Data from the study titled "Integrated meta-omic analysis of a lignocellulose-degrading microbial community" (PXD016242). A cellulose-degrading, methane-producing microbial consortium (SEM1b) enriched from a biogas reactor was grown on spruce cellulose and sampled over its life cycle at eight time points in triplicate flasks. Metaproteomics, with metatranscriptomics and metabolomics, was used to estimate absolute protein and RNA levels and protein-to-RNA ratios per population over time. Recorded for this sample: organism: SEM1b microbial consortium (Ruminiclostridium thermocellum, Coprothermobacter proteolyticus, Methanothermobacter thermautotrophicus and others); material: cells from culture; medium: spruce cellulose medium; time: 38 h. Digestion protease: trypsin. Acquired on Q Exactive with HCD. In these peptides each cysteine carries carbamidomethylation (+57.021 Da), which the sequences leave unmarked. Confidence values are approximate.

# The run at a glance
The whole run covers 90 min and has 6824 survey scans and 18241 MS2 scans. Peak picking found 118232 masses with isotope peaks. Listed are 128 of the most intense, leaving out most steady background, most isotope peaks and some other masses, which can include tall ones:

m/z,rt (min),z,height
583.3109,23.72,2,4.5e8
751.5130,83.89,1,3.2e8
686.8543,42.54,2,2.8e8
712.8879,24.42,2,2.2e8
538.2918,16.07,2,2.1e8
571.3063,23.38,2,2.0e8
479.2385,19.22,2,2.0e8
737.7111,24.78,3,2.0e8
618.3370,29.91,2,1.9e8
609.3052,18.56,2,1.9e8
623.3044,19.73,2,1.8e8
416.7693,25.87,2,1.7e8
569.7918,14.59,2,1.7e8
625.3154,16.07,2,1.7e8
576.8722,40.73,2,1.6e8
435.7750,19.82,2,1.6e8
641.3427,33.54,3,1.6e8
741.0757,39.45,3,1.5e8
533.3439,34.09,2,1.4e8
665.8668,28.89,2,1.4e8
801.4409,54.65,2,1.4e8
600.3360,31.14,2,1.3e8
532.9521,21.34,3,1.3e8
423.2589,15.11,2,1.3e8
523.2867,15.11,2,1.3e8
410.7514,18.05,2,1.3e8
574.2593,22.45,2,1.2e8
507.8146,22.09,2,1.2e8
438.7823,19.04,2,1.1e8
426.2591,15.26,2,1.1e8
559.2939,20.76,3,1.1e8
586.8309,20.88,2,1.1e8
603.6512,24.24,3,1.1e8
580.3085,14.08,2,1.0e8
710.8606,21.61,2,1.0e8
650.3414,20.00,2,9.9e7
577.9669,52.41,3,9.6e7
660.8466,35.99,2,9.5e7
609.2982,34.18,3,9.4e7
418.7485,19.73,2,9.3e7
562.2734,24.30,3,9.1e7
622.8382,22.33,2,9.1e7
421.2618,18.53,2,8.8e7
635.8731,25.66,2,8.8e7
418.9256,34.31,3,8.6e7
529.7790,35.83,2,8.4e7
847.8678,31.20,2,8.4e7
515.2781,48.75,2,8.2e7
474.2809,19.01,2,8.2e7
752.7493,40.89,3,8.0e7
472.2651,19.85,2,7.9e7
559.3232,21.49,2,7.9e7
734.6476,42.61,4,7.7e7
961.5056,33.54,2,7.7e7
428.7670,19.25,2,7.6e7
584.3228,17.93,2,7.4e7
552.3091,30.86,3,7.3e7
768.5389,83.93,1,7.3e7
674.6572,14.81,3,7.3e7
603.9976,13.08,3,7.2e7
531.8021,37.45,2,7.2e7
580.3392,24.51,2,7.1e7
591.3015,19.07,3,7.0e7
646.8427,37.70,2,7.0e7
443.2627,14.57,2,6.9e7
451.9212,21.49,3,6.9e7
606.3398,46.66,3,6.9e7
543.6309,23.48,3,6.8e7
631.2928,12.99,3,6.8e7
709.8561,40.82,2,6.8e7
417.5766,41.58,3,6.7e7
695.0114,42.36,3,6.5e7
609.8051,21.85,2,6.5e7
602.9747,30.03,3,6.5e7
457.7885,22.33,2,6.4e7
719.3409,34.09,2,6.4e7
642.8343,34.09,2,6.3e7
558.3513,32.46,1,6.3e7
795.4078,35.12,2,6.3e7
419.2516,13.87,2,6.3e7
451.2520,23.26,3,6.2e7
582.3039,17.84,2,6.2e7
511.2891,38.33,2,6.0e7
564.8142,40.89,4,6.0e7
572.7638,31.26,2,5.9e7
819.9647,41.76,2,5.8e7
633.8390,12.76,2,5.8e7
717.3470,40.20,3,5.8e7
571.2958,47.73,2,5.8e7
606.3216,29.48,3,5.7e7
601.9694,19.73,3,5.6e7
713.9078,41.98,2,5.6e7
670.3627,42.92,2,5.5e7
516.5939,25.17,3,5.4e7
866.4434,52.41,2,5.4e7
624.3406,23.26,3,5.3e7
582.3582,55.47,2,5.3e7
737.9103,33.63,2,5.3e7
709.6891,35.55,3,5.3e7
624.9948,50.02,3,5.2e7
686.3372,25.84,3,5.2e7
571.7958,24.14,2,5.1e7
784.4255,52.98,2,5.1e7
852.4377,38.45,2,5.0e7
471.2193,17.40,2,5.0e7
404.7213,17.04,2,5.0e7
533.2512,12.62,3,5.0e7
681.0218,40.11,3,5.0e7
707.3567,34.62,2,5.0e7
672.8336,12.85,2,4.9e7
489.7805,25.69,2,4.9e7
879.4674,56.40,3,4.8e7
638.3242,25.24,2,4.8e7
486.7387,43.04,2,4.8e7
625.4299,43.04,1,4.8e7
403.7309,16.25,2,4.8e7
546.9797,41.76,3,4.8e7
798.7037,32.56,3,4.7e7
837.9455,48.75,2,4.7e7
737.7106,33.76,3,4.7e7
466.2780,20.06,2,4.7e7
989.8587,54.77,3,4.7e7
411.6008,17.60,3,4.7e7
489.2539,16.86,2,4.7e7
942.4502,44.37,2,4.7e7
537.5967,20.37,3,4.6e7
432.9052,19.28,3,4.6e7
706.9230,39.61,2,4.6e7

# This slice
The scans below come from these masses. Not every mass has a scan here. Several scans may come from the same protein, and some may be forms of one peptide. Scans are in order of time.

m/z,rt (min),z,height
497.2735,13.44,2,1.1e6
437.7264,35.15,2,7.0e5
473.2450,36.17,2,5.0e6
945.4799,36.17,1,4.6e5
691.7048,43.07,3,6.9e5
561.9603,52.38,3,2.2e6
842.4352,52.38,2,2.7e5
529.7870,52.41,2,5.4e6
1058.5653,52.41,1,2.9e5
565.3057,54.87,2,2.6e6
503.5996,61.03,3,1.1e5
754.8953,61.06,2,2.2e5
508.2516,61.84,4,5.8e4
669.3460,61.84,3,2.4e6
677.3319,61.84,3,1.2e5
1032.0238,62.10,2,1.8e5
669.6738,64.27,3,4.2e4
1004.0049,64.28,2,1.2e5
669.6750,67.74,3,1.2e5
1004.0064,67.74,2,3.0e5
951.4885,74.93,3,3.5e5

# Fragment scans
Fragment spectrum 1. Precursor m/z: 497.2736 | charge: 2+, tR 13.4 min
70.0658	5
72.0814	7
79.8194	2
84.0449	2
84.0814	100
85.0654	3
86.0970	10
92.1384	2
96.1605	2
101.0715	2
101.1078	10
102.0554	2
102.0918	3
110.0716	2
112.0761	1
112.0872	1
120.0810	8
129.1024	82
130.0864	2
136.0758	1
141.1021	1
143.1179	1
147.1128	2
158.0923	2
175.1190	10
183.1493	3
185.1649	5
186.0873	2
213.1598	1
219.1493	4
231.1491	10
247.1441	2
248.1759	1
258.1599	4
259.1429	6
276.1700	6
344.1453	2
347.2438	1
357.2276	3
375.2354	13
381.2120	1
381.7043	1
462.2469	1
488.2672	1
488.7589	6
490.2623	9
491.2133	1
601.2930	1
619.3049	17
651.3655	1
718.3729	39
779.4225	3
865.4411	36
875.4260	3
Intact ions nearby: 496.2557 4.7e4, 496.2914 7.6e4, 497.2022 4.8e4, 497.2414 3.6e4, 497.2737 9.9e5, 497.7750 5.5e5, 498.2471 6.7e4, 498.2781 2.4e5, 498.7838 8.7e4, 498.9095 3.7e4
Possible peptides:
* KFVEDVTR (0.99)
From: Pyrophosphate--fructose 6-phosphate 1-phosphotransferase (pfp, A3DCA6, Acetivibrio thermocellus)
Fragment assignments: V immonium 72.08; E-18 immonium 84.04; K-17 immonium 84.08; a1 101.11; E immonium 102.06; R-17 immonium 112.09; F immonium 120.08; y1-17 158.09; y1 175.12; internal-FV-28 219.15; internal-FV 247.14; a2 248.18; b2-18 258.16; b2-17 259.14; b2 276.17; internal-VED 344.15; a3 347.24; b3-18 357.23; b3 375.24; parent-18(2+) 488.27; parent-17(2+) 488.76; y4 490.26; internal-FVED 491.21; b5-18 601.29; b5 619.30; b6 718.37; y7 865.44

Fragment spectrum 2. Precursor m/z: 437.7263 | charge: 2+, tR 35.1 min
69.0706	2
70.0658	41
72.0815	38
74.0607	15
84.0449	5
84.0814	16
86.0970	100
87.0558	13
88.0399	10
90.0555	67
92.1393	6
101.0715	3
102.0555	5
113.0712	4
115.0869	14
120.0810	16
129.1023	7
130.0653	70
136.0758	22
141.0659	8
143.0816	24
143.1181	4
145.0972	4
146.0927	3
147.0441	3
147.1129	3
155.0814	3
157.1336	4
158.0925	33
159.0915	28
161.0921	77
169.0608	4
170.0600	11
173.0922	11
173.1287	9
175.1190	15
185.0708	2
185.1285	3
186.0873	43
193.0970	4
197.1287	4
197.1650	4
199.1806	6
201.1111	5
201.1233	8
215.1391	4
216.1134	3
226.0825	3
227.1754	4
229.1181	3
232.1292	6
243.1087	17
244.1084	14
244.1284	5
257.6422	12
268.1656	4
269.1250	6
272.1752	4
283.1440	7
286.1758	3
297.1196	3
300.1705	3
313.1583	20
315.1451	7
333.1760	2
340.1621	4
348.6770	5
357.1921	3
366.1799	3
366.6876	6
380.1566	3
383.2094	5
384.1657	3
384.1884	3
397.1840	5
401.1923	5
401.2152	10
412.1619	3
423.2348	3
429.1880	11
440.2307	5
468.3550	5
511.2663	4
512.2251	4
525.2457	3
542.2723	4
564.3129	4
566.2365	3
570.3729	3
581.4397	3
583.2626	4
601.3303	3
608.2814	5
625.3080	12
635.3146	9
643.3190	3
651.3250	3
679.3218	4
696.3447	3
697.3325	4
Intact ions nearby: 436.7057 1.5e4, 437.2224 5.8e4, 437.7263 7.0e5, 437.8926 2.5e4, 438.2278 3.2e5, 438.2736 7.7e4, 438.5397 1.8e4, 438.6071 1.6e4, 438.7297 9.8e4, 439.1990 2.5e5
Possible peptides:
* NAGWLTAAA (0.99)
From: Pyrophosphate--fructose 6-phosphate 1-phosphotransferase (pfp, A3DCA6, Acetivibrio thermocellus)
Fragment assignments: T immonium 74.06; L/I immonium 86.10; a1 87.06; y1 90.06; y2-18 143.08; internal-TA-28 145.10; internal-TA-18 155.08; a2 158.09; W immonium 159.09; y2 161.09; b2-17 169.06; internal-TA 173.09; b2 186.09; internal-LT-18 197.13; internal-LT 215.14; internal-GW-28 216.11; b3-17 226.08; y3 232.13; b3 243.11; internal-GW 244.11; internal-TAA 244.13; internal-LTA-18 268.17; internal-WL-28 272.18; internal-LTA 286.18; internal-WL 300.17; internal-AGW 315.15; y4 333.18; internal-GWL 357.19; internal-WLT-18 383.21; a4 401.19; internal-WLT 401.22; b4-17 412.16; b4 429.19; b5-17 525.25; b5 542.27; b6-18 625.31; b6 643.32; b7-18 696.34; b7-17 697.33

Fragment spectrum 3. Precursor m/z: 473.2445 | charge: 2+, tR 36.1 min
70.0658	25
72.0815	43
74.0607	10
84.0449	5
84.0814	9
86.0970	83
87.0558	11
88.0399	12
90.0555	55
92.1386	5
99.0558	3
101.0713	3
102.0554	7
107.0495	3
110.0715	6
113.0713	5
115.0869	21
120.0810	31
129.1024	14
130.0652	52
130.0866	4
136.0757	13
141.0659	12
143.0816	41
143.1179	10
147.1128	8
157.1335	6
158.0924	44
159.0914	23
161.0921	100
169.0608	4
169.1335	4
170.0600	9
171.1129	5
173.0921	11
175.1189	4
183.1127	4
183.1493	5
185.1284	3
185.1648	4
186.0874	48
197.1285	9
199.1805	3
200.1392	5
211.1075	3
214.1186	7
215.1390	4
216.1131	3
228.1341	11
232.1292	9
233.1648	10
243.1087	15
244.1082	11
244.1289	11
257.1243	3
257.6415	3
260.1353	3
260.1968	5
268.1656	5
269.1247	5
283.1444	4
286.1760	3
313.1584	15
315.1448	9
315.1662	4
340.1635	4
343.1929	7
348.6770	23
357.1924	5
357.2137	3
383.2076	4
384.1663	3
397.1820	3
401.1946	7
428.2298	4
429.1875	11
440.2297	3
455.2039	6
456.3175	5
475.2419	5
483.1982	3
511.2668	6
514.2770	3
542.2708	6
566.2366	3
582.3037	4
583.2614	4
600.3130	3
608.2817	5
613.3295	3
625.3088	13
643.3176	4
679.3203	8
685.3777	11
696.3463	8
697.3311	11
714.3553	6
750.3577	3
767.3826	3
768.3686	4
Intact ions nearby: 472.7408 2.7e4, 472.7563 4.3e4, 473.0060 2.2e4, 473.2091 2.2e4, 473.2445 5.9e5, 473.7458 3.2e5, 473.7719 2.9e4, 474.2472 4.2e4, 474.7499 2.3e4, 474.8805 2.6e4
Relative to scan 2, the neutral mass is about 71.04 Da heavier. Shared peaks include that scan's b2, b3, b4, b5, b6, y1, y2 and y3.
Possible peptides:
* NAGWLTAAAA (0.99)
From: Pyrophosphate--fructose 6-phosphate 1-phosphotransferase (pfp, A3DCA6, Acetivibrio thermocellus)
Fragment assignments: T immonium 74.06; L/I immonium 86.10; a1 87.06; y1 90.06; y2-18 143.08; a2 158.09; W immonium 159.09; y2 161.09; b2-17 169.06; internal-TA 173.09; b2 186.09; internal-LT-18 197.13; y3-18 214.12; internal-LT 215.14; internal-GW-28 216.11; y3 232.13; b3 243.11; internal-GW 244.11; internal-TAA 244.13; internal-LTA-18 268.17; internal-LTA 286.18; internal-AGW 315.14; internal-TAAA 315.17; internal-GWL 357.19; internal-LTAA 357.21; a4 401.19; internal-AGWL 428.23; b4 429.19; a5 514.28; b5 542.27; b6-18 625.31; b6 643.32; b7-18 696.35; b7-17 697.33; b7 714.36; b8-18 767.38; b8-17 768.37

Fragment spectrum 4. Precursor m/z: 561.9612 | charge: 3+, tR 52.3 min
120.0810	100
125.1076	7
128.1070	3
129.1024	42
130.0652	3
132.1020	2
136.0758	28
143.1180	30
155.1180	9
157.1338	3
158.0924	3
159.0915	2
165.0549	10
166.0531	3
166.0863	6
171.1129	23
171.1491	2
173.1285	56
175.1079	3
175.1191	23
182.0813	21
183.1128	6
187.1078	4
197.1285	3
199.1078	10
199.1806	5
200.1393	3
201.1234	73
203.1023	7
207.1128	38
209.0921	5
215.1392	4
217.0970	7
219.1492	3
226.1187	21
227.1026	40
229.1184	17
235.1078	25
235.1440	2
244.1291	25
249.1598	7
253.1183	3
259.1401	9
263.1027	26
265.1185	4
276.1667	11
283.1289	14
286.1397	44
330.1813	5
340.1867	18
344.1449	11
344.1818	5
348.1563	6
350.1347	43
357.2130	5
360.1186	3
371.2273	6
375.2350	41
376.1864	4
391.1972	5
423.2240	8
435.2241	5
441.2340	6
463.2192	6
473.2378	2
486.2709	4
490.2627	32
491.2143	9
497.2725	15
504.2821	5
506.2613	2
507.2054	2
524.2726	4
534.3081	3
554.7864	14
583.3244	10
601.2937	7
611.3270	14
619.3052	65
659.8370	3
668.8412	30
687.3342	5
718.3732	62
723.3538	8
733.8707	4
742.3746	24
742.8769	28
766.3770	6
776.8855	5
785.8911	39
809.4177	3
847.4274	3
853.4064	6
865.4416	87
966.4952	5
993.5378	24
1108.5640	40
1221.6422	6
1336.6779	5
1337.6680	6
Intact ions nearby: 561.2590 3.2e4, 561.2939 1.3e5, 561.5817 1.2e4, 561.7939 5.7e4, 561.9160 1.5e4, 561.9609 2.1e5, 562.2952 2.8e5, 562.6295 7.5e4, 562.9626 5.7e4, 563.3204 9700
Compared with scan 1, the neutral mass is about 690.33 Da heavier. Recurring here: scan 1's y1, y4 and y7. Moved by the same mass: that scan's b2 to 966.50 (b8 here).
Possible peptides:
* LSFDIDKFVEDVTR (0.99)
From: Pyrophosphate--fructose 6-phosphate 1-phosphotransferase (pfp, A3DCA6, Acetivibrio thermocellus)
Fragment assignments: F immonium 120.08; y1-17 158.09; a2 173.13; y1 175.12; b2-18 183.11; b2 201.12; internal-SF-28 207.11; internal-SF-18 217.10; internal-DI 229.12; internal-SF 235.11; internal-DK 244.13; y2-17 259.14; internal-FD 263.10; y2 276.17; b3-18 330.18; internal-DID 344.14; internal-SFD 350.13; internal-IDK 357.21; y3 375.24; internal-FDI 376.19; internal-DKF 391.20; a4 435.22; b4 463.22; y4-17 473.24; y4 490.26; internal-FDID 491.21; y8(2+) 497.27; internal-IDKF 504.28; y9(2+) 554.79; y5-18 601.29; y10(2+) 611.33; y5 619.31; y11-18(2+) 659.84; y11(2+) 668.84; y6 718.37; y12(2+) 742.37; y12(2+) isotope 742.88; y13-18(2+) 776.89; y13(2+) 785.89; y7-18 847.43; y7 865.44; b8 966.50; y8 993.54; y9 1108.56; y10 1221.64; y11 1336.68

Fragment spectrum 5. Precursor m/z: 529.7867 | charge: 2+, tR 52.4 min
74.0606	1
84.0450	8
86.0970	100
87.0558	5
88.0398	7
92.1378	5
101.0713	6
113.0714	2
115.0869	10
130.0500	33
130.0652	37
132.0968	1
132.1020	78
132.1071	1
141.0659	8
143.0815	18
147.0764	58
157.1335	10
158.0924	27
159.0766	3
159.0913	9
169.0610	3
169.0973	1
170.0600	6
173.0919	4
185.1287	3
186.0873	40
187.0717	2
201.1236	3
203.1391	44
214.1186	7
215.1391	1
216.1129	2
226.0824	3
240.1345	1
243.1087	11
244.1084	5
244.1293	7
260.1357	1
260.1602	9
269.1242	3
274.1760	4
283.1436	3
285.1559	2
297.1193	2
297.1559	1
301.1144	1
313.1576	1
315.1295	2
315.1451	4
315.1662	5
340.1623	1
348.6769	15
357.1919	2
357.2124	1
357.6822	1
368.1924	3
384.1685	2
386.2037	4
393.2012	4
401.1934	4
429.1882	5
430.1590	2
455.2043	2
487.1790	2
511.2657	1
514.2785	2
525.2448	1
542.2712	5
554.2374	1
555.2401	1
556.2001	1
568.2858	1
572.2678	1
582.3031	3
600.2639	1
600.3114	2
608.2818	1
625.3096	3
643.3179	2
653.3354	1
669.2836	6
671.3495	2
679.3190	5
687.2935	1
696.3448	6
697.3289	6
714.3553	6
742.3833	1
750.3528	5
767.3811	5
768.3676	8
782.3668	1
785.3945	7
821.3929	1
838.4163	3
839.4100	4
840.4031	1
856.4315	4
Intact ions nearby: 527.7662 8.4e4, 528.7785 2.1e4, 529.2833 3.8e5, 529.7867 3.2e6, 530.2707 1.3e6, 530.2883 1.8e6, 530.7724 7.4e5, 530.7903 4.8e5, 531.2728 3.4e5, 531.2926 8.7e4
Relative to scan 3, the neutral mass is about 113.08 Da heavier. The peaks in common include that scan's b2, b3, b4, b5, b6 and b7. Moved by the same mass: that scan's y1 to 203.14 (y2 here), y2 to 274.18 (y3 here).
Possible peptides:
* NAGWLTAAAAL (0.99)
From: Pyrophosphate--fructose 6-phosphate 1-phosphotransferase (pfp, A3DCA6, Acetivibrio thermocellus)
Fragment assignments: T immonium 74.06; L/I immonium 86.10; a1 87.06; internal-AA-28 115.09; y1 132.10; internal-AA 143.08; a2 158.09; W immonium 159.09; b2-17 169.06; internal-TA 173.09; y2-18 185.13; b2 186.09; y2 203.14; internal-AAA 214.12; internal-LT 215.14; internal-GW-28 216.11; b3-17 226.08; b3 243.11; internal-GW 244.11; internal-TAA 244.13; y3 274.18; internal-AAAA 285.16; internal-AGW 315.15; internal-TAAA 315.17; internal-GWL 357.19; internal-LTAA 357.21; a4 401.19; b4 429.19; a5 514.28; b5-17 525.24; b5 542.27; b6-18 625.31; b6 643.32; b7-18 696.34; b7-17 697.33; b7 714.36; b8-18 767.38; b8-17 768.37; b8 785.39; b9-18 838.42; b9-17 839.41; b9 856.43

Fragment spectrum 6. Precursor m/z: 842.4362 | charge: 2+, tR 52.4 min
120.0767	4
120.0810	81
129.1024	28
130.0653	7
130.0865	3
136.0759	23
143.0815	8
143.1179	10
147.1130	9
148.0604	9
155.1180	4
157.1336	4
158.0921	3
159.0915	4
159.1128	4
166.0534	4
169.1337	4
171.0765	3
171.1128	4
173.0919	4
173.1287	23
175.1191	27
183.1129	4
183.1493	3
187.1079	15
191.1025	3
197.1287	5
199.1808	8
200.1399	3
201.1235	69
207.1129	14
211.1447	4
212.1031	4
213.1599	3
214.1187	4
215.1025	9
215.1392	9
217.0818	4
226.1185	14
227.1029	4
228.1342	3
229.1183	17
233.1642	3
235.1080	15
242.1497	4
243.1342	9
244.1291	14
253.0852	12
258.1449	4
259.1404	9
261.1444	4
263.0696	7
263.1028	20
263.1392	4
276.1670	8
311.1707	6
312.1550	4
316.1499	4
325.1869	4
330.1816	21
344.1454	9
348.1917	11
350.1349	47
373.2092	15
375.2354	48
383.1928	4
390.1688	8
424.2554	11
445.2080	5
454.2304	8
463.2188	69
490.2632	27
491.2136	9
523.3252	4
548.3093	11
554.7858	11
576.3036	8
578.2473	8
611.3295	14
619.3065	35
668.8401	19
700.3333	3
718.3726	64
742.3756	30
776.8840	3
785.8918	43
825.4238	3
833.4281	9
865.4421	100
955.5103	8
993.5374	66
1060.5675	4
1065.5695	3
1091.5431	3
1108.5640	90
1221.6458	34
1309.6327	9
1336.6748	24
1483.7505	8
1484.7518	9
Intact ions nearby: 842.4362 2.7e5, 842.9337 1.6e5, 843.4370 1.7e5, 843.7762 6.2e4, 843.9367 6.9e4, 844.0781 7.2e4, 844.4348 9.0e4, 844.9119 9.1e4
The same neutral mass as scan 4, in a different charge state and at about the same time. Recurring here: scan 4's y9, y9(2+), y10, y10(2+), y11, y11(2+), y12(2+) and y13(2+).
Possible peptides:
* LSFDIDKFVEDVTR (0.99)
From: Pyrophosphate--fructose 6-phosphate 1-phosphotransferase (pfp, A3DCA6, Acetivibrio thermocellus)
Fragment assignments: F immonium 120.08; y1-17 158.09; a2 173.13; y1 175.12; b2-18 183.11; internal-DV-28 187.11; b2 201.12; internal-SF-28 207.11; internal-DV 215.10; internal-DI 229.12; internal-SF 235.11; internal-DK 244.13; y2-17 259.14; internal-FD 263.10; y2 276.17; internal-DVT 316.15; b3-18 330.18; internal-DID 344.15; b3 348.19; internal-SFD 350.13; y3 375.24; b4-18 445.21; b4 463.22; y4 490.26; internal-FDID 491.21; a5 548.31; y9(2+) 554.79; b5 576.30; y10(2+) 611.33; y5 619.31; y11(2+) 668.84; y6 718.37; y12(2+) 742.38; y13-18(2+) 776.88; y13(2+) 785.89; parent-18(2+) 833.43; y7 865.44; y8 993.54; b9 1065.57; y9-17 1091.54; y9 1108.56; y10 1221.65; b11 1309.63; y11 1336.67; y12 1483.75; y12 isotope 1484.75

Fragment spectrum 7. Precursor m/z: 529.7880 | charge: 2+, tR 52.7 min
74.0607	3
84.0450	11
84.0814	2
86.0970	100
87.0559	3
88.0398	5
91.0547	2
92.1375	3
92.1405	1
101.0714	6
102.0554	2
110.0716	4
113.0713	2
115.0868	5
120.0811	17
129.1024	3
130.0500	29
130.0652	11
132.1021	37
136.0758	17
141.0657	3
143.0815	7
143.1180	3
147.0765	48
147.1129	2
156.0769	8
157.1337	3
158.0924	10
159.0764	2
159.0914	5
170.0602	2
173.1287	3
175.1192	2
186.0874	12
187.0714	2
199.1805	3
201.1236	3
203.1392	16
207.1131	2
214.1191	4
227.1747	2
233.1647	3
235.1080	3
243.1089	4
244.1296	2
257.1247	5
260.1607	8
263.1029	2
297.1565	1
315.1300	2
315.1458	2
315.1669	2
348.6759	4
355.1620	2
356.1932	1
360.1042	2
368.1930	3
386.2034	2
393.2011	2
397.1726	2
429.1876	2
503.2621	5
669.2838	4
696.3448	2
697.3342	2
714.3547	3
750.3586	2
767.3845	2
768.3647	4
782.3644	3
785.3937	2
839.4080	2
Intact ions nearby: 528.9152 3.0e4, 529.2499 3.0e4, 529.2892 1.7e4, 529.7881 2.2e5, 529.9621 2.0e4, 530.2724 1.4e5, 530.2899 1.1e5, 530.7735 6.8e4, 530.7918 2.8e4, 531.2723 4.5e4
Same precursor as scan 5 and at about the same time. Recurring here: that scan's b2, b3, b4, b7, b8, y1 and y2.
Possible peptides:
* NAGWLTAAAAL (0.99)
From: Pyrophosphate--fructose 6-phosphate 1-phosphotransferase (pfp, A3DCA6, Acetivibrio thermocellus)
Fragment assignments: T immonium 74.06; L/I immonium 86.10; a1 87.06; internal-AA-28 115.09; y1 132.10; internal-AA 143.08; a2 158.09; W immonium 159.09; b2 186.09; y2 203.14; internal-AAA 214.12; b3 243.11; internal-TAA 244.13; internal-AGW 315.15; internal-TAAA 315.17; b4 429.19; b7-18 696.34; b7-17 697.33; b7 714.35; b8-18 767.38; b8-17 768.36; b8 785.39; b9-17 839.41

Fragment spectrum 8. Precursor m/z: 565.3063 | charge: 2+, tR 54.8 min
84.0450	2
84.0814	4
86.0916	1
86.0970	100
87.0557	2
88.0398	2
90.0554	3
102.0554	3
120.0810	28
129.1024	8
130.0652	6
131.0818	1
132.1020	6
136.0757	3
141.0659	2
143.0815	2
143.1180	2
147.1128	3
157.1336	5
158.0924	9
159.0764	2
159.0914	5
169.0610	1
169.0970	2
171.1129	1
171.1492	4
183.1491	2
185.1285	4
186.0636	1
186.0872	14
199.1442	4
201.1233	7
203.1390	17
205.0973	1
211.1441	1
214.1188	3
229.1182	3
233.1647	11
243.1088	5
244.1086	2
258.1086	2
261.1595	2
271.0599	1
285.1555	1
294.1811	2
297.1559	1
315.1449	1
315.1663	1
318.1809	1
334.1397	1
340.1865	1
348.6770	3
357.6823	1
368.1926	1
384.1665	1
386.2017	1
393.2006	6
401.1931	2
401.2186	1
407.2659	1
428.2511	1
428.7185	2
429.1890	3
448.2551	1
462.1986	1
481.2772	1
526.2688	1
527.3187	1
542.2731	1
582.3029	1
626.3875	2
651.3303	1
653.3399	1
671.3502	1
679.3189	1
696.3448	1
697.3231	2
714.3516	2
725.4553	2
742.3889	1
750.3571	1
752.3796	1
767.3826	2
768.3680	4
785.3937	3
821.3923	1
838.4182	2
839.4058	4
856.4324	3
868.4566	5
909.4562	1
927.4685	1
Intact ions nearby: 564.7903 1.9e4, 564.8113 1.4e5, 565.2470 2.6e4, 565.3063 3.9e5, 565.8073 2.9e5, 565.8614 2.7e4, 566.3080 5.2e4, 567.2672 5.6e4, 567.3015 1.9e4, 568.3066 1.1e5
Against scan 7, the neutral mass is about 71.04 Da heavier. Recurring here: scan 7's b2, b3, b4, b7 and b8. Moved by the same mass: scan 7's y1 to 203.14 (y2 here).
Possible peptides:
* NAGWLTAAAALA (0.99)
From: Pyrophosphate--fructose 6-phosphate 1-phosphotransferase (pfp, A3DCA6, Acetivibrio thermocellus)
Fragment assignments: L/I immonium 86.10; a1 87.06; y1 90.06; internal-AA 143.08; a2 158.09; W immonium 159.09; b2-17 169.06; y2-18 185.13; b2 186.09; y2 203.14; internal-AAA 214.12; b3 243.11; internal-GW 244.11; internal-AAAA 285.16; internal-AGW 315.14; internal-TAAA 315.17; a4 401.19; internal-WLT 401.22; b4 429.19; b5 542.27; b7-18 696.34; b7 714.35; b8-18 767.38; b8-17 768.37; b8 785.39; b9-18 838.42; b9-17 839.41; b9 856.43; b10-18 909.46; b10 927.47

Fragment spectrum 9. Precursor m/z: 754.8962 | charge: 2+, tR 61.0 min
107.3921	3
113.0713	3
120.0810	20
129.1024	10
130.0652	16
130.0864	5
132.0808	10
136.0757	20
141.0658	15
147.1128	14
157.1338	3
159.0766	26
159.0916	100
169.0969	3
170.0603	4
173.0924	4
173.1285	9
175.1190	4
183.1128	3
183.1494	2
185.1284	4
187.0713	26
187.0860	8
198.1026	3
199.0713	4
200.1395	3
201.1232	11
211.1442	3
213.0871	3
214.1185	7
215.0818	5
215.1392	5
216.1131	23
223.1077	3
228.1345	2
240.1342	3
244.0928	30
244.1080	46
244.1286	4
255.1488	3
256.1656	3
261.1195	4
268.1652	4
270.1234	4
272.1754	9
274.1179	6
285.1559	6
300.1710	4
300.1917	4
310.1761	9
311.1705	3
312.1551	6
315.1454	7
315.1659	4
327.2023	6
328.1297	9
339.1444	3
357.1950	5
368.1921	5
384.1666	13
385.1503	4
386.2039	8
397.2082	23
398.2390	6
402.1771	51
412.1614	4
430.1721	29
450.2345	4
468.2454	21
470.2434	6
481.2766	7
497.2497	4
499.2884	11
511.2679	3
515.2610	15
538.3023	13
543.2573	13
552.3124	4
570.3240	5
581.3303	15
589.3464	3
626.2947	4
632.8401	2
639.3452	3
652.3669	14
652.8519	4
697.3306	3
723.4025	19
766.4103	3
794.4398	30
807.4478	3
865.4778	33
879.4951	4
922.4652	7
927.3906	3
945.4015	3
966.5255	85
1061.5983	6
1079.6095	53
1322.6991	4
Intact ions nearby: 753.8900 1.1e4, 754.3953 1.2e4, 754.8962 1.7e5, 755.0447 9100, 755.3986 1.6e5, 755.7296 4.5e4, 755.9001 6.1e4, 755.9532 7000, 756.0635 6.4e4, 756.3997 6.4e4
Possible peptides:
* N(deam)AGWLTAAAALASYK (0.99)
From: Pyrophosphate--fructose 6-phosphate 1-phosphotransferase (pfp, A3DCA6, Acetivibrio thermocellus)
Fragment assignments: y1-18 129.10; y1-17 130.09; Y immonium 136.08; y1 147.11; internal-AL-28 157.13; a2 159.08; W immonium 159.09; internal-TA 173.09; internal-AL 185.13; b2 187.07; internal-AAA 214.12; internal-LT 215.14; internal-GW-28 216.11; b3 244.09; internal-GW 244.11; internal-TAA 244.13; internal-AAL 256.17; internal-WL-28 272.18; internal-AAAA 285.16; internal-WL 300.17; y2 310.18; internal-AGW 315.15; internal-TAAA 315.17; internal-AAAL 327.20; internal-GWL 357.20; y3 397.21; a4 402.18; b4-18 412.16; b4 430.17; y4-18 450.23; y4 468.25; a5 515.26; b5 543.26; y5 581.33; b6-18 626.29; y6 652.37; y13-18(2+) 652.85; b7-18 697.33; y7 723.40; y8 794.44; y9 865.48; y10 966.53; y11-18 1061.60; y11 1079.61; y13 1322.70

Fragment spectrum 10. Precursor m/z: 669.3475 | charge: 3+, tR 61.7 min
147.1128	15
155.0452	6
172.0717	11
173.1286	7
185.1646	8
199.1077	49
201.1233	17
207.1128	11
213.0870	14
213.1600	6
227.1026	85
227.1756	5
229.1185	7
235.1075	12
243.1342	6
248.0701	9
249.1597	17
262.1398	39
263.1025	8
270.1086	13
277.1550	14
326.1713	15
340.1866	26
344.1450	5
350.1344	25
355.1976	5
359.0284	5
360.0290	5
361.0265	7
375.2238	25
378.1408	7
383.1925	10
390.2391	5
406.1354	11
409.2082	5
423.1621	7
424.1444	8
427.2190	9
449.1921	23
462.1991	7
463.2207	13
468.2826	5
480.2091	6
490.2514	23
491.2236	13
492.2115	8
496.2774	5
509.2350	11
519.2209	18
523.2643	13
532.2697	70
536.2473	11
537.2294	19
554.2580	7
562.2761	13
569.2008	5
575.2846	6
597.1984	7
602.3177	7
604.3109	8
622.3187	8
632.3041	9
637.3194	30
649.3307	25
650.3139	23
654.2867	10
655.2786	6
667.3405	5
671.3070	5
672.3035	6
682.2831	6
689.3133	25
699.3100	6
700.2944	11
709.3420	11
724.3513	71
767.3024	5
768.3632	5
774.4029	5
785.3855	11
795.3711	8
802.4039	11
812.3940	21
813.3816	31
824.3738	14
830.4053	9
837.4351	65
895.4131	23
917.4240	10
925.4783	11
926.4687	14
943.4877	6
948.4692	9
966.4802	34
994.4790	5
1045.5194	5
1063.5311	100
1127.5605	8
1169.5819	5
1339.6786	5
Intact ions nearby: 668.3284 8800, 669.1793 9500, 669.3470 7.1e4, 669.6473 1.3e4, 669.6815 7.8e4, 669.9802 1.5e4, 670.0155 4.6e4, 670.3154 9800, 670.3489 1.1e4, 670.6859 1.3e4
Possible peptides:
* GNGPDLIYLPELSFDIDK (0.99)
From: Pyrophosphate--fructose 6-phosphate 1-phosphotransferase (pfp, A3DCA6, Acetivibrio thermocellus)
Fragment assignments: y1 147.11; b2-17 155.05; b2 172.07; internal-LS-28 173.13; internal-PE-28 199.11; internal-LS 201.12; internal-SF-28 207.11; internal-PD 213.09; internal-PE 227.10; internal-LI 227.18; internal-DL 229.12; internal-SF 235.11; internal-EL 243.13; internal-IY-28 249.16; y2 262.14; internal-FD 263.10; internal-GPD 270.11; internal-IY 277.16; internal-PDL 326.17; internal-LPE 340.19; internal-DID 344.15; internal-SFD 350.13; y3 375.22; internal-GPDL 383.19; internal-LIY 390.24; b5-18 423.16; b5-17 424.14; internal-PELS 427.22; internal-LSFD 463.22; y4 490.25; y9-18(2+) 523.26; y9(2+) 532.27; b6-18 536.25; b6-17 537.23; b6 554.26; internal-PDLIY 602.32; y5 637.32; b7-18 649.33; b7-17 650.31; b7 667.34; internal-PELSFD 689.31; y6 724.35; a8 802.40; b8-18 812.39; b8-17 813.38; b8 830.41; y7 837.44; b9-18 925.48; b9-17 926.47; b9 943.49; y8-18 948.47; y8 966.48; y9-18 1045.52; y9 1063.53; b11 1169.58; y11 1339.68

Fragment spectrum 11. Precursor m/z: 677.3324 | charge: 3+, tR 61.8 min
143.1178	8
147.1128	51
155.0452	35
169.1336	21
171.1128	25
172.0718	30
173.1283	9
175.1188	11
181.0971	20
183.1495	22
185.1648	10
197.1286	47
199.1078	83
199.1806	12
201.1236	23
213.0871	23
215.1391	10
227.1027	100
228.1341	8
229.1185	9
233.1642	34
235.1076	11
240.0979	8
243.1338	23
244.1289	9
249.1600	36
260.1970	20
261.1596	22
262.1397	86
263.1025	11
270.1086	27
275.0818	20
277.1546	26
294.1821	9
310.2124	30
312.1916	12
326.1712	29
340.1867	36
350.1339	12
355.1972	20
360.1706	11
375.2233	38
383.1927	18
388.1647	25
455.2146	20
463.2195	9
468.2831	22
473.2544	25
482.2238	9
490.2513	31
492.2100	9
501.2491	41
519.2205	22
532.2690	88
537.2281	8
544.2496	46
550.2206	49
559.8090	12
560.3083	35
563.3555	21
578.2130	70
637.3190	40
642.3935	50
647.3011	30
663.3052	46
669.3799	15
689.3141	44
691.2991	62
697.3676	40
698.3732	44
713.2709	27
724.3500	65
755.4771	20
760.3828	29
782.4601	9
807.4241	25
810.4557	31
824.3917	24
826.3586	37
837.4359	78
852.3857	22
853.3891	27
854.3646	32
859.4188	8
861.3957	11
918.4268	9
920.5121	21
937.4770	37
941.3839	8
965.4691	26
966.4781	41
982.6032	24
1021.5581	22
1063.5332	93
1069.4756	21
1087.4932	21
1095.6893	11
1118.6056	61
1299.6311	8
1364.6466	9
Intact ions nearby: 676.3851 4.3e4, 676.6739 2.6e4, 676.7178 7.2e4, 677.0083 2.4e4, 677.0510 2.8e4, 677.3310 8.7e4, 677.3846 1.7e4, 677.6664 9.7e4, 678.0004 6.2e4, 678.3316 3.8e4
Against scan 10, the neutral mass is about 23.95 Da heavier. Shared peaks include scan 10's y3, y4, y5, y6, y7, y8, y9 and y9(2+). Shifted by that mass: that scan's b6 to 578.21, b7 to 691.30, b8 to 854.36.
Possible peptides:
* GNGPDLIYLPELSFDIDK with an aluminium ion in place of three protons (+23.958 Da) (unlocalised) (0.90)
From: Pyrophosphate--fructose 6-phosphate 1-phosphotransferase (pfp, A3DCA6, Acetivibrio thermocellus)
Fragment assignments: y1 147.11; b2-17 155.05; b2 172.07; y2-18 244.13; y2 262.14; internal-LPE 340.19; internal-SFD 350.13; y3 375.22; internal-LSFD 463.22; y4 490.25; y9(2+) 532.27; a6 550.22; b6 578.21; y5 637.32; a7 663.31; internal-PELSFD 689.31; b7 691.30; y6 724.35; y7 837.44; b8 854.36; y8 966.48; y9 1063.53

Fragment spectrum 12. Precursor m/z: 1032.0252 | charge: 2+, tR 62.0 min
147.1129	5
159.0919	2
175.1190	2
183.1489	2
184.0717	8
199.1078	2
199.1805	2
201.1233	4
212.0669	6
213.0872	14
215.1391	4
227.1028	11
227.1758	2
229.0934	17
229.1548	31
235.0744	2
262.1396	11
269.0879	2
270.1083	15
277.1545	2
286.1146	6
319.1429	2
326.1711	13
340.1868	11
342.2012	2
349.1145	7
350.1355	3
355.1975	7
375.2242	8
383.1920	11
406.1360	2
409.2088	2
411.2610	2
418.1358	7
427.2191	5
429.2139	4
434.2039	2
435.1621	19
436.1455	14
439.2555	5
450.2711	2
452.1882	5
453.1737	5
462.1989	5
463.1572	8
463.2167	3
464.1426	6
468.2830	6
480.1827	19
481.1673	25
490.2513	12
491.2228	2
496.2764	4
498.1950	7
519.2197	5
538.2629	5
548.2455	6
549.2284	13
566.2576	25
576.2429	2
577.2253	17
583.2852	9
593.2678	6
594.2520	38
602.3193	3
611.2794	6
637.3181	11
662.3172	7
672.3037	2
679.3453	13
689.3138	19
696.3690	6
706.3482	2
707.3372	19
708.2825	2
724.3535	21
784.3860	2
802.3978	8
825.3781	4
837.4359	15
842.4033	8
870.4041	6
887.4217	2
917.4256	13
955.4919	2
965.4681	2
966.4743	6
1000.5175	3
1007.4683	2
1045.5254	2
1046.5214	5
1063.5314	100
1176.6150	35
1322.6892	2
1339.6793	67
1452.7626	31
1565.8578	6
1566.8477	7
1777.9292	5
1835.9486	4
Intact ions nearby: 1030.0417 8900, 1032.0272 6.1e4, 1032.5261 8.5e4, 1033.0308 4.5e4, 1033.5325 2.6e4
Possible peptides: no reliable match

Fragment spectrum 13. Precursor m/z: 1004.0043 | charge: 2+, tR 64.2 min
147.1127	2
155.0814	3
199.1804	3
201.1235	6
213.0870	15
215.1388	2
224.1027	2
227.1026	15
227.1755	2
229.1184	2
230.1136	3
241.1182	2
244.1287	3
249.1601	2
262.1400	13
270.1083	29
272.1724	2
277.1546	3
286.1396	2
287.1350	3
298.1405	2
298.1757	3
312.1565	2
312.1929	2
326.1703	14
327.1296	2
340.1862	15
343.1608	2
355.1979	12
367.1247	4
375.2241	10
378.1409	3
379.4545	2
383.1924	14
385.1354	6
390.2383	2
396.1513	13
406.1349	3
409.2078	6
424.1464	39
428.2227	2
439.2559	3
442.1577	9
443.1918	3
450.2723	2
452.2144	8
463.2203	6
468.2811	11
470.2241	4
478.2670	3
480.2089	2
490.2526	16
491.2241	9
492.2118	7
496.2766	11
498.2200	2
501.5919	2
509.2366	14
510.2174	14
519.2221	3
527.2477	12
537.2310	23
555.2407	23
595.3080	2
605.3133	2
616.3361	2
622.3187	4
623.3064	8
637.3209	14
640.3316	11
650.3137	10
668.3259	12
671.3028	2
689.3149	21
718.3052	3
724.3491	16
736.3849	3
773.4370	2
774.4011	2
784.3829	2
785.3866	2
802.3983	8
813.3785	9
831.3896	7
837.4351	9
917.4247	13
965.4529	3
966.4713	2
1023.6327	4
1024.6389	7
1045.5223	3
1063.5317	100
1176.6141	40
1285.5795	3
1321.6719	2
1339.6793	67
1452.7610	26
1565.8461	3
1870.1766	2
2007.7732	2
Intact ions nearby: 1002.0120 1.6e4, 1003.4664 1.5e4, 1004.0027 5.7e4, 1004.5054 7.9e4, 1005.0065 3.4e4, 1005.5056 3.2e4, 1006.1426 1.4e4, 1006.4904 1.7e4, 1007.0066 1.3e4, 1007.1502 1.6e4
Relative to scan 10, this peptide measures about 0.97 Da heavier. Shared peaks include that scan's y3, y4, y5, y6, y7, y8, y9 and y11. Moved by the same mass: that scan's b6 to 555.24, b7 to 668.33, b8 to 831.39.
Possible peptides:
* GN(deam)GPDLIYLPELSFDIDK (0.95)
From: Pyrophosphate--fructose 6-phosphate 1-phosphotransferase (pfp, A3DCA6, Acetivibrio thermocellus)
Fragment assignments: y1 147.11; internal-GP 155.08; internal-LI-28 199.18; internal-LS 201.12; internal-PD 213.09; internal-PE 227.10; internal-LI 227.18; internal-DL 229.12; y2-18 244.13; internal-IY-28 249.16; y2 262.14; internal-N(deam)GP 270.11; internal-IY 277.15; internal-PDL 326.17; b4 327.13; internal-LPE 340.19; y3 375.22; internal-GPDL 383.19; internal-N(deam)GPD 385.14; internal-LIY 390.24; b5-18 424.15; internal-PDLI 439.26; b5 442.16; internal-LSFD 463.22; y4 490.25; a6 527.25; b6-18 537.23; b6 555.24; y5 637.32; a7 640.33; b7-18 650.31; b7 668.33; internal-PELSFD 689.31; y6 724.35; b8-18 813.38; b8 831.39; y7 837.44; y8 966.47; y9-18 1045.52; y9 1063.53; y10 1176.61; y11-18 1321.67; y11 1339.68; y12 1452.76; y13 1565.85

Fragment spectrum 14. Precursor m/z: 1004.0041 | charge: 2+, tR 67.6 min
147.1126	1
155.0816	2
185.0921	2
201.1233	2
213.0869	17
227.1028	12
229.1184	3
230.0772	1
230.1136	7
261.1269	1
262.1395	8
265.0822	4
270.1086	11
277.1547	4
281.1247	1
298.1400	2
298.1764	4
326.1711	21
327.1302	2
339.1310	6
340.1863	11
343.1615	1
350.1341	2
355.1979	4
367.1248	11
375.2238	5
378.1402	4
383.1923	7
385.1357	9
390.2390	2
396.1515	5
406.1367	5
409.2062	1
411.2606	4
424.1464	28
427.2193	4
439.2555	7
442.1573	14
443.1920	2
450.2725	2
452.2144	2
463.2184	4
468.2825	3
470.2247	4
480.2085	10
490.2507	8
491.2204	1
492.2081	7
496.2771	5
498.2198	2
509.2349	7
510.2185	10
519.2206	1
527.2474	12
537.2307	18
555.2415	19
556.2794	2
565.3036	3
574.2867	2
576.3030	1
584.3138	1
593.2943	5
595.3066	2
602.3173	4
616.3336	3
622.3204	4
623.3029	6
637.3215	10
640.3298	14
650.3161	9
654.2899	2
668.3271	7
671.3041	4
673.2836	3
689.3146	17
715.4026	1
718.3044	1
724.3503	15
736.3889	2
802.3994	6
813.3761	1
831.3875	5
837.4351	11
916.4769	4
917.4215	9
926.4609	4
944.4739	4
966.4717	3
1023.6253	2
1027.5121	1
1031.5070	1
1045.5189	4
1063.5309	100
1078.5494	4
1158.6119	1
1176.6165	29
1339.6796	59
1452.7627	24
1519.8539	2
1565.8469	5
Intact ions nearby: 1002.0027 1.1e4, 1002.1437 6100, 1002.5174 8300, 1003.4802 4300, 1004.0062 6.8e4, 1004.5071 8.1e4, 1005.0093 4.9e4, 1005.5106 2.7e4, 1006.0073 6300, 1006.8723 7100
Same precursor as scan 13, but 3 min later. Shared peaks include scan 13's y6, y7, y8, y9, y10, y11, y12 and y13.
Possible peptides:
* GN(deam)GPDLIYLPELSFDIDK (0.98)
From: Pyrophosphate--fructose 6-phosphate 1-phosphotransferase (pfp, A3DCA6, Acetivibrio thermocellus)
Fragment assignments: y1 147.11; internal-GP 155.08; internal-PD-28 185.09; internal-LS 201.12; internal-PD 213.09; internal-PE 227.10; internal-DL 229.12; b3 230.08; y2 262.14; internal-N(deam)GP 270.11; internal-IY 277.15; internal-PDL 326.17; b4 327.13; internal-LPE 340.19; internal-SFD 350.13; y3 375.22; internal-GPDL 383.19; internal-N(deam)GPD 385.14; internal-LIY 390.24; b5-18 424.15; internal-PELS 427.22; internal-PDLI 439.26; b5 442.16; internal-LSFD 463.22; y4 490.25; a6 527.25; b6-18 537.23; b6 555.24; internal-PELSF 574.29; internal-PDLIY 602.32; y5 637.32; a7 640.33; b7-18 650.32; b7 668.33; internal-PELSFD 689.31; internal-PDLIYL 715.40; y6 724.35; b8-18 813.38; b8 831.39; y7 837.44; a9 916.48; b9-18 926.46; b9 944.47; y8 966.47; y9-18 1045.52; y9 1063.53; y10-18 1158.61; y10 1176.62; y11 1339.68; y12 1452.76; y13 1565.85

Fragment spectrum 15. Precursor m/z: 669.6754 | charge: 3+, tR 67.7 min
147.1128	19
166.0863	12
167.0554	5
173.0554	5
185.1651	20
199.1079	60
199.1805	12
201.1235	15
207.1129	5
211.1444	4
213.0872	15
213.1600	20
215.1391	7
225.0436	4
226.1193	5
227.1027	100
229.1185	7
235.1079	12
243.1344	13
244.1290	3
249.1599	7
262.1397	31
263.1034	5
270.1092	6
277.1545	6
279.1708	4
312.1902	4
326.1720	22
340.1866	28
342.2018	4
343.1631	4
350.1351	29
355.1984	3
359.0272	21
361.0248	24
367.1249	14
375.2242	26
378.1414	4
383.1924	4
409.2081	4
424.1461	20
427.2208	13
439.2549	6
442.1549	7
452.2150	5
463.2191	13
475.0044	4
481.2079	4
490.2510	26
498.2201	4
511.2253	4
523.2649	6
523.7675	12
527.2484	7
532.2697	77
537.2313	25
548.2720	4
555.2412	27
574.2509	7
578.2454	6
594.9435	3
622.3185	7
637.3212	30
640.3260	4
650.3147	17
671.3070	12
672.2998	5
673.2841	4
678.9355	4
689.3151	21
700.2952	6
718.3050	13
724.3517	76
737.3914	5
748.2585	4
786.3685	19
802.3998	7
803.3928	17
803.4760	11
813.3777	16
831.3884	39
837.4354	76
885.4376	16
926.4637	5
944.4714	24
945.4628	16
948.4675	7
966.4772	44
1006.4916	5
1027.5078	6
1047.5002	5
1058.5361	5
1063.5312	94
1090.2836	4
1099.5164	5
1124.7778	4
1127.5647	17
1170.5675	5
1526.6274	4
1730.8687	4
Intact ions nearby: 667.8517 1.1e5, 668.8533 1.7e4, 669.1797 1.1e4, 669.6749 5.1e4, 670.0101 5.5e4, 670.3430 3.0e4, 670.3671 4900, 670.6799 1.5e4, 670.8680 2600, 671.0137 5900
Same neutral mass as scan 13, at another charge, but 3 min later. Shared peaks include that scan's y2, y3, y4, y5, y6, y7, y8 and y9.
Possible peptides:
* GN(deam)GPDLIYLPELSFDIDK (0.95)
From: Pyrophosphate--fructose 6-phosphate 1-phosphotransferase (pfp, A3DCA6, Acetivibrio thermocellus)
Fragment assignments: y1 147.11; b2 173.06; internal-PE-28 199.11; internal-LS 201.12; internal-SF-28 207.11; internal-LP 211.14; internal-PD 213.09; internal-EL-28 215.14; internal-PE 227.10; internal-DL 229.12; internal-SF 235.11; internal-EL 243.13; y2-18 244.13; internal-IY-28 249.16; y2 262.14; internal-FD 263.10; internal-N(deam)GP 270.11; internal-IY 277.15; internal-PDL 326.17; internal-LPE 340.19; internal-DLI 342.20; internal-SFD 350.14; y3 375.22; internal-GPDL 383.19; b5-18 424.15; internal-PELS 427.22; internal-PDLI 439.25; b5 442.15; internal-LSFD 463.22; y4 490.25; y9-18(2+) 523.26; a6 527.25; y9(2+) 532.27; b6-18 537.23; b6 555.24; y5 637.32; b7-18 650.31; internal-PELSFD 689.32; y6 724.35; a8 803.39; b8-18 813.38; b8 831.39; y7 837.44; b9-18 926.46; b9 944.47; y8-18 948.47; y8 966.48; y9 1063.53; b11 1170.57

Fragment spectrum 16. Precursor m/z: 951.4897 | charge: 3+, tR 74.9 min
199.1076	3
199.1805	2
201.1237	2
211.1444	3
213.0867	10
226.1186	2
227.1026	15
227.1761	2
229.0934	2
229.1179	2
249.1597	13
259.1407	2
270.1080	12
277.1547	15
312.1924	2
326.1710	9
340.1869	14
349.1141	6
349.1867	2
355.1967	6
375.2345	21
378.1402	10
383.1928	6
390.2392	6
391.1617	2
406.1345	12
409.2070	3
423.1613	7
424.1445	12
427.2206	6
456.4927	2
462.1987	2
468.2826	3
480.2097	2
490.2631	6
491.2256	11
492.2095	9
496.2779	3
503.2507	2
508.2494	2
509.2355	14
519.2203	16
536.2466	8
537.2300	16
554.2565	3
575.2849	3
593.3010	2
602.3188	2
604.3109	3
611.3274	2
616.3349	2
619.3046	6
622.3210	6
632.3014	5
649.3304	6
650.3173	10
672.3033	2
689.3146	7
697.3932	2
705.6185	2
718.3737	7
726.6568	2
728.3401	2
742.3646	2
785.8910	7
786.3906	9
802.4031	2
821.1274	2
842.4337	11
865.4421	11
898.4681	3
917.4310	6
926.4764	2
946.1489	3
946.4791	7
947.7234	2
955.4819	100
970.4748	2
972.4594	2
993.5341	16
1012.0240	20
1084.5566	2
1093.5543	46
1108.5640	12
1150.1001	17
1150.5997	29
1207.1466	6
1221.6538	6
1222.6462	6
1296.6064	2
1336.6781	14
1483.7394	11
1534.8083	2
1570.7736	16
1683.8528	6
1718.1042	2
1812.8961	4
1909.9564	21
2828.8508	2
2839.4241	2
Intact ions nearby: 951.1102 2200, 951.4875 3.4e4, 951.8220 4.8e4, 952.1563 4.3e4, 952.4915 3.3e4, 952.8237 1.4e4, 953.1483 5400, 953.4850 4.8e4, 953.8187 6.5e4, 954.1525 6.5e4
Compared with scan 10, this peptide measures about 846.43 Da heavier. The peaks in common include that scan's b6. Moved by the same mass: scan 10's y1 to 993.53 (y8 here), y2 to 1108.56 (y9 here), y3 to 1221.65 (y10 here), y4 to 1336.68 (y11 here), y5 to 1483.74 (y12 here).
Possible peptides:
* GNGPDLIYLPELSFDIDKFVEDVTR (0.99)
From: Pyrophosphate--fructose 6-phosphate 1-phosphotransferase (pfp, A3DCA6, Acetivibrio thermocellus)
Fragment assignments: internal-PE-28 199.11; internal-LI-28 199.18; internal-LS 201.12; internal-LP 211.14; internal-PD 213.09; internal-PE 227.10; internal-LI 227.18; b3 229.09; internal-DL 229.12; internal-IY-28 249.16; y2-17 259.14; internal-GPD 270.11; internal-IY 277.15; internal-PDL 326.17; internal-LPE 340.19; y3 375.23; internal-GPDL 383.19; internal-LIY 390.24; b5-18 423.16; b5-17 424.14; internal-PELS 427.22; y4 490.26; internal-YLPE 503.25; b6-18 536.25; b6-17 537.23; b6 554.26; y10-18(2+) 602.32; y10(2+) 611.33; y5 619.30; b7-18 649.33; b7-17 650.32; internal-PELSFD 689.31; y6 718.37; y13(2+) 785.89; y13(2+) isotope 786.39; y14(2+) 842.43; y7 865.44; y16-18(2+) 946.48; y16(2+) 955.48; y8 993.53; y17(2+) 1012.02; y18-18(2+) 1084.56; y18(2+) 1093.55; y9 1108.56; y19(2+) 1150.10; y19(2+) isotope 1150.60; y10 1221.65; y11 1336.68; y12 1483.74; y13 1570.77; y14 1683.85; y15 1812.90; y16 1909.96

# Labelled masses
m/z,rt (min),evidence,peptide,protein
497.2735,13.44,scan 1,KFVEDVTR,pfp
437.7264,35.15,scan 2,NAGWLTAAA,pfp
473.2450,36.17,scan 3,NAGWLTAAAA,pfp
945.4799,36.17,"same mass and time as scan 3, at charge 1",NAGWLTAAAA,pfp
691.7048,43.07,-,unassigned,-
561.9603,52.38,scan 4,LSFDIDKFVEDVTR,pfp
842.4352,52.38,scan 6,LSFDIDKFVEDVTR,pfp
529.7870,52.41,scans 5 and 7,NAGWLTAAAAL,pfp
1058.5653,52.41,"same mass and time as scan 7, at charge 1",NAGWLTAAAAL,pfp
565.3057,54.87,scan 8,NAGWLTAAAALA,pfp
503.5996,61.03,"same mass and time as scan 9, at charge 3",N(deam)AGWLTAAAALASYK,pfp
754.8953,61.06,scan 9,N(deam)AGWLTAAAALASYK,pfp
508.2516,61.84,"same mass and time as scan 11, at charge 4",GNGPDLIYLPELSFDIDK with an aluminium ion in place of three protons (+23.958 Da); the site is not settled,pfp
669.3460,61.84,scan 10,GNGPDLIYLPELSFDIDK,pfp
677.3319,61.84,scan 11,"GNGPDLIYLPELSFDIDK plus an aluminium ion in place of three protons (+23.958 Da), site not determined",pfp
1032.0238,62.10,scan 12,unassigned,-
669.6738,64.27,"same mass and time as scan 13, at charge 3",GN(deam)GPDLIYLPELSFDIDK,pfp
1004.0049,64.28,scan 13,GN(deam)GPDLIYLPELSFDIDK,pfp
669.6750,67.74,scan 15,GN(deam)GPDLIYLPELSFDIDK,pfp
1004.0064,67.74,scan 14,GN(deam)GPDLIYLPELSFDIDK,pfp
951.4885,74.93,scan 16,GNGPDLIYLPELSFDIDKFVEDVTR,pfp

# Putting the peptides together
- Scans 1, 2, 3, 4, 5, 6, 7, 8, 9, 10, 11, 13, 14, 15 and 16: 9 peptides of Pyrophosphate--fructose 6-phosphate 1-phosphotransferase (pfp, A3DCA6, Acetivibrio thermocellus). These scans cover residues 192-231 of its 415 residues.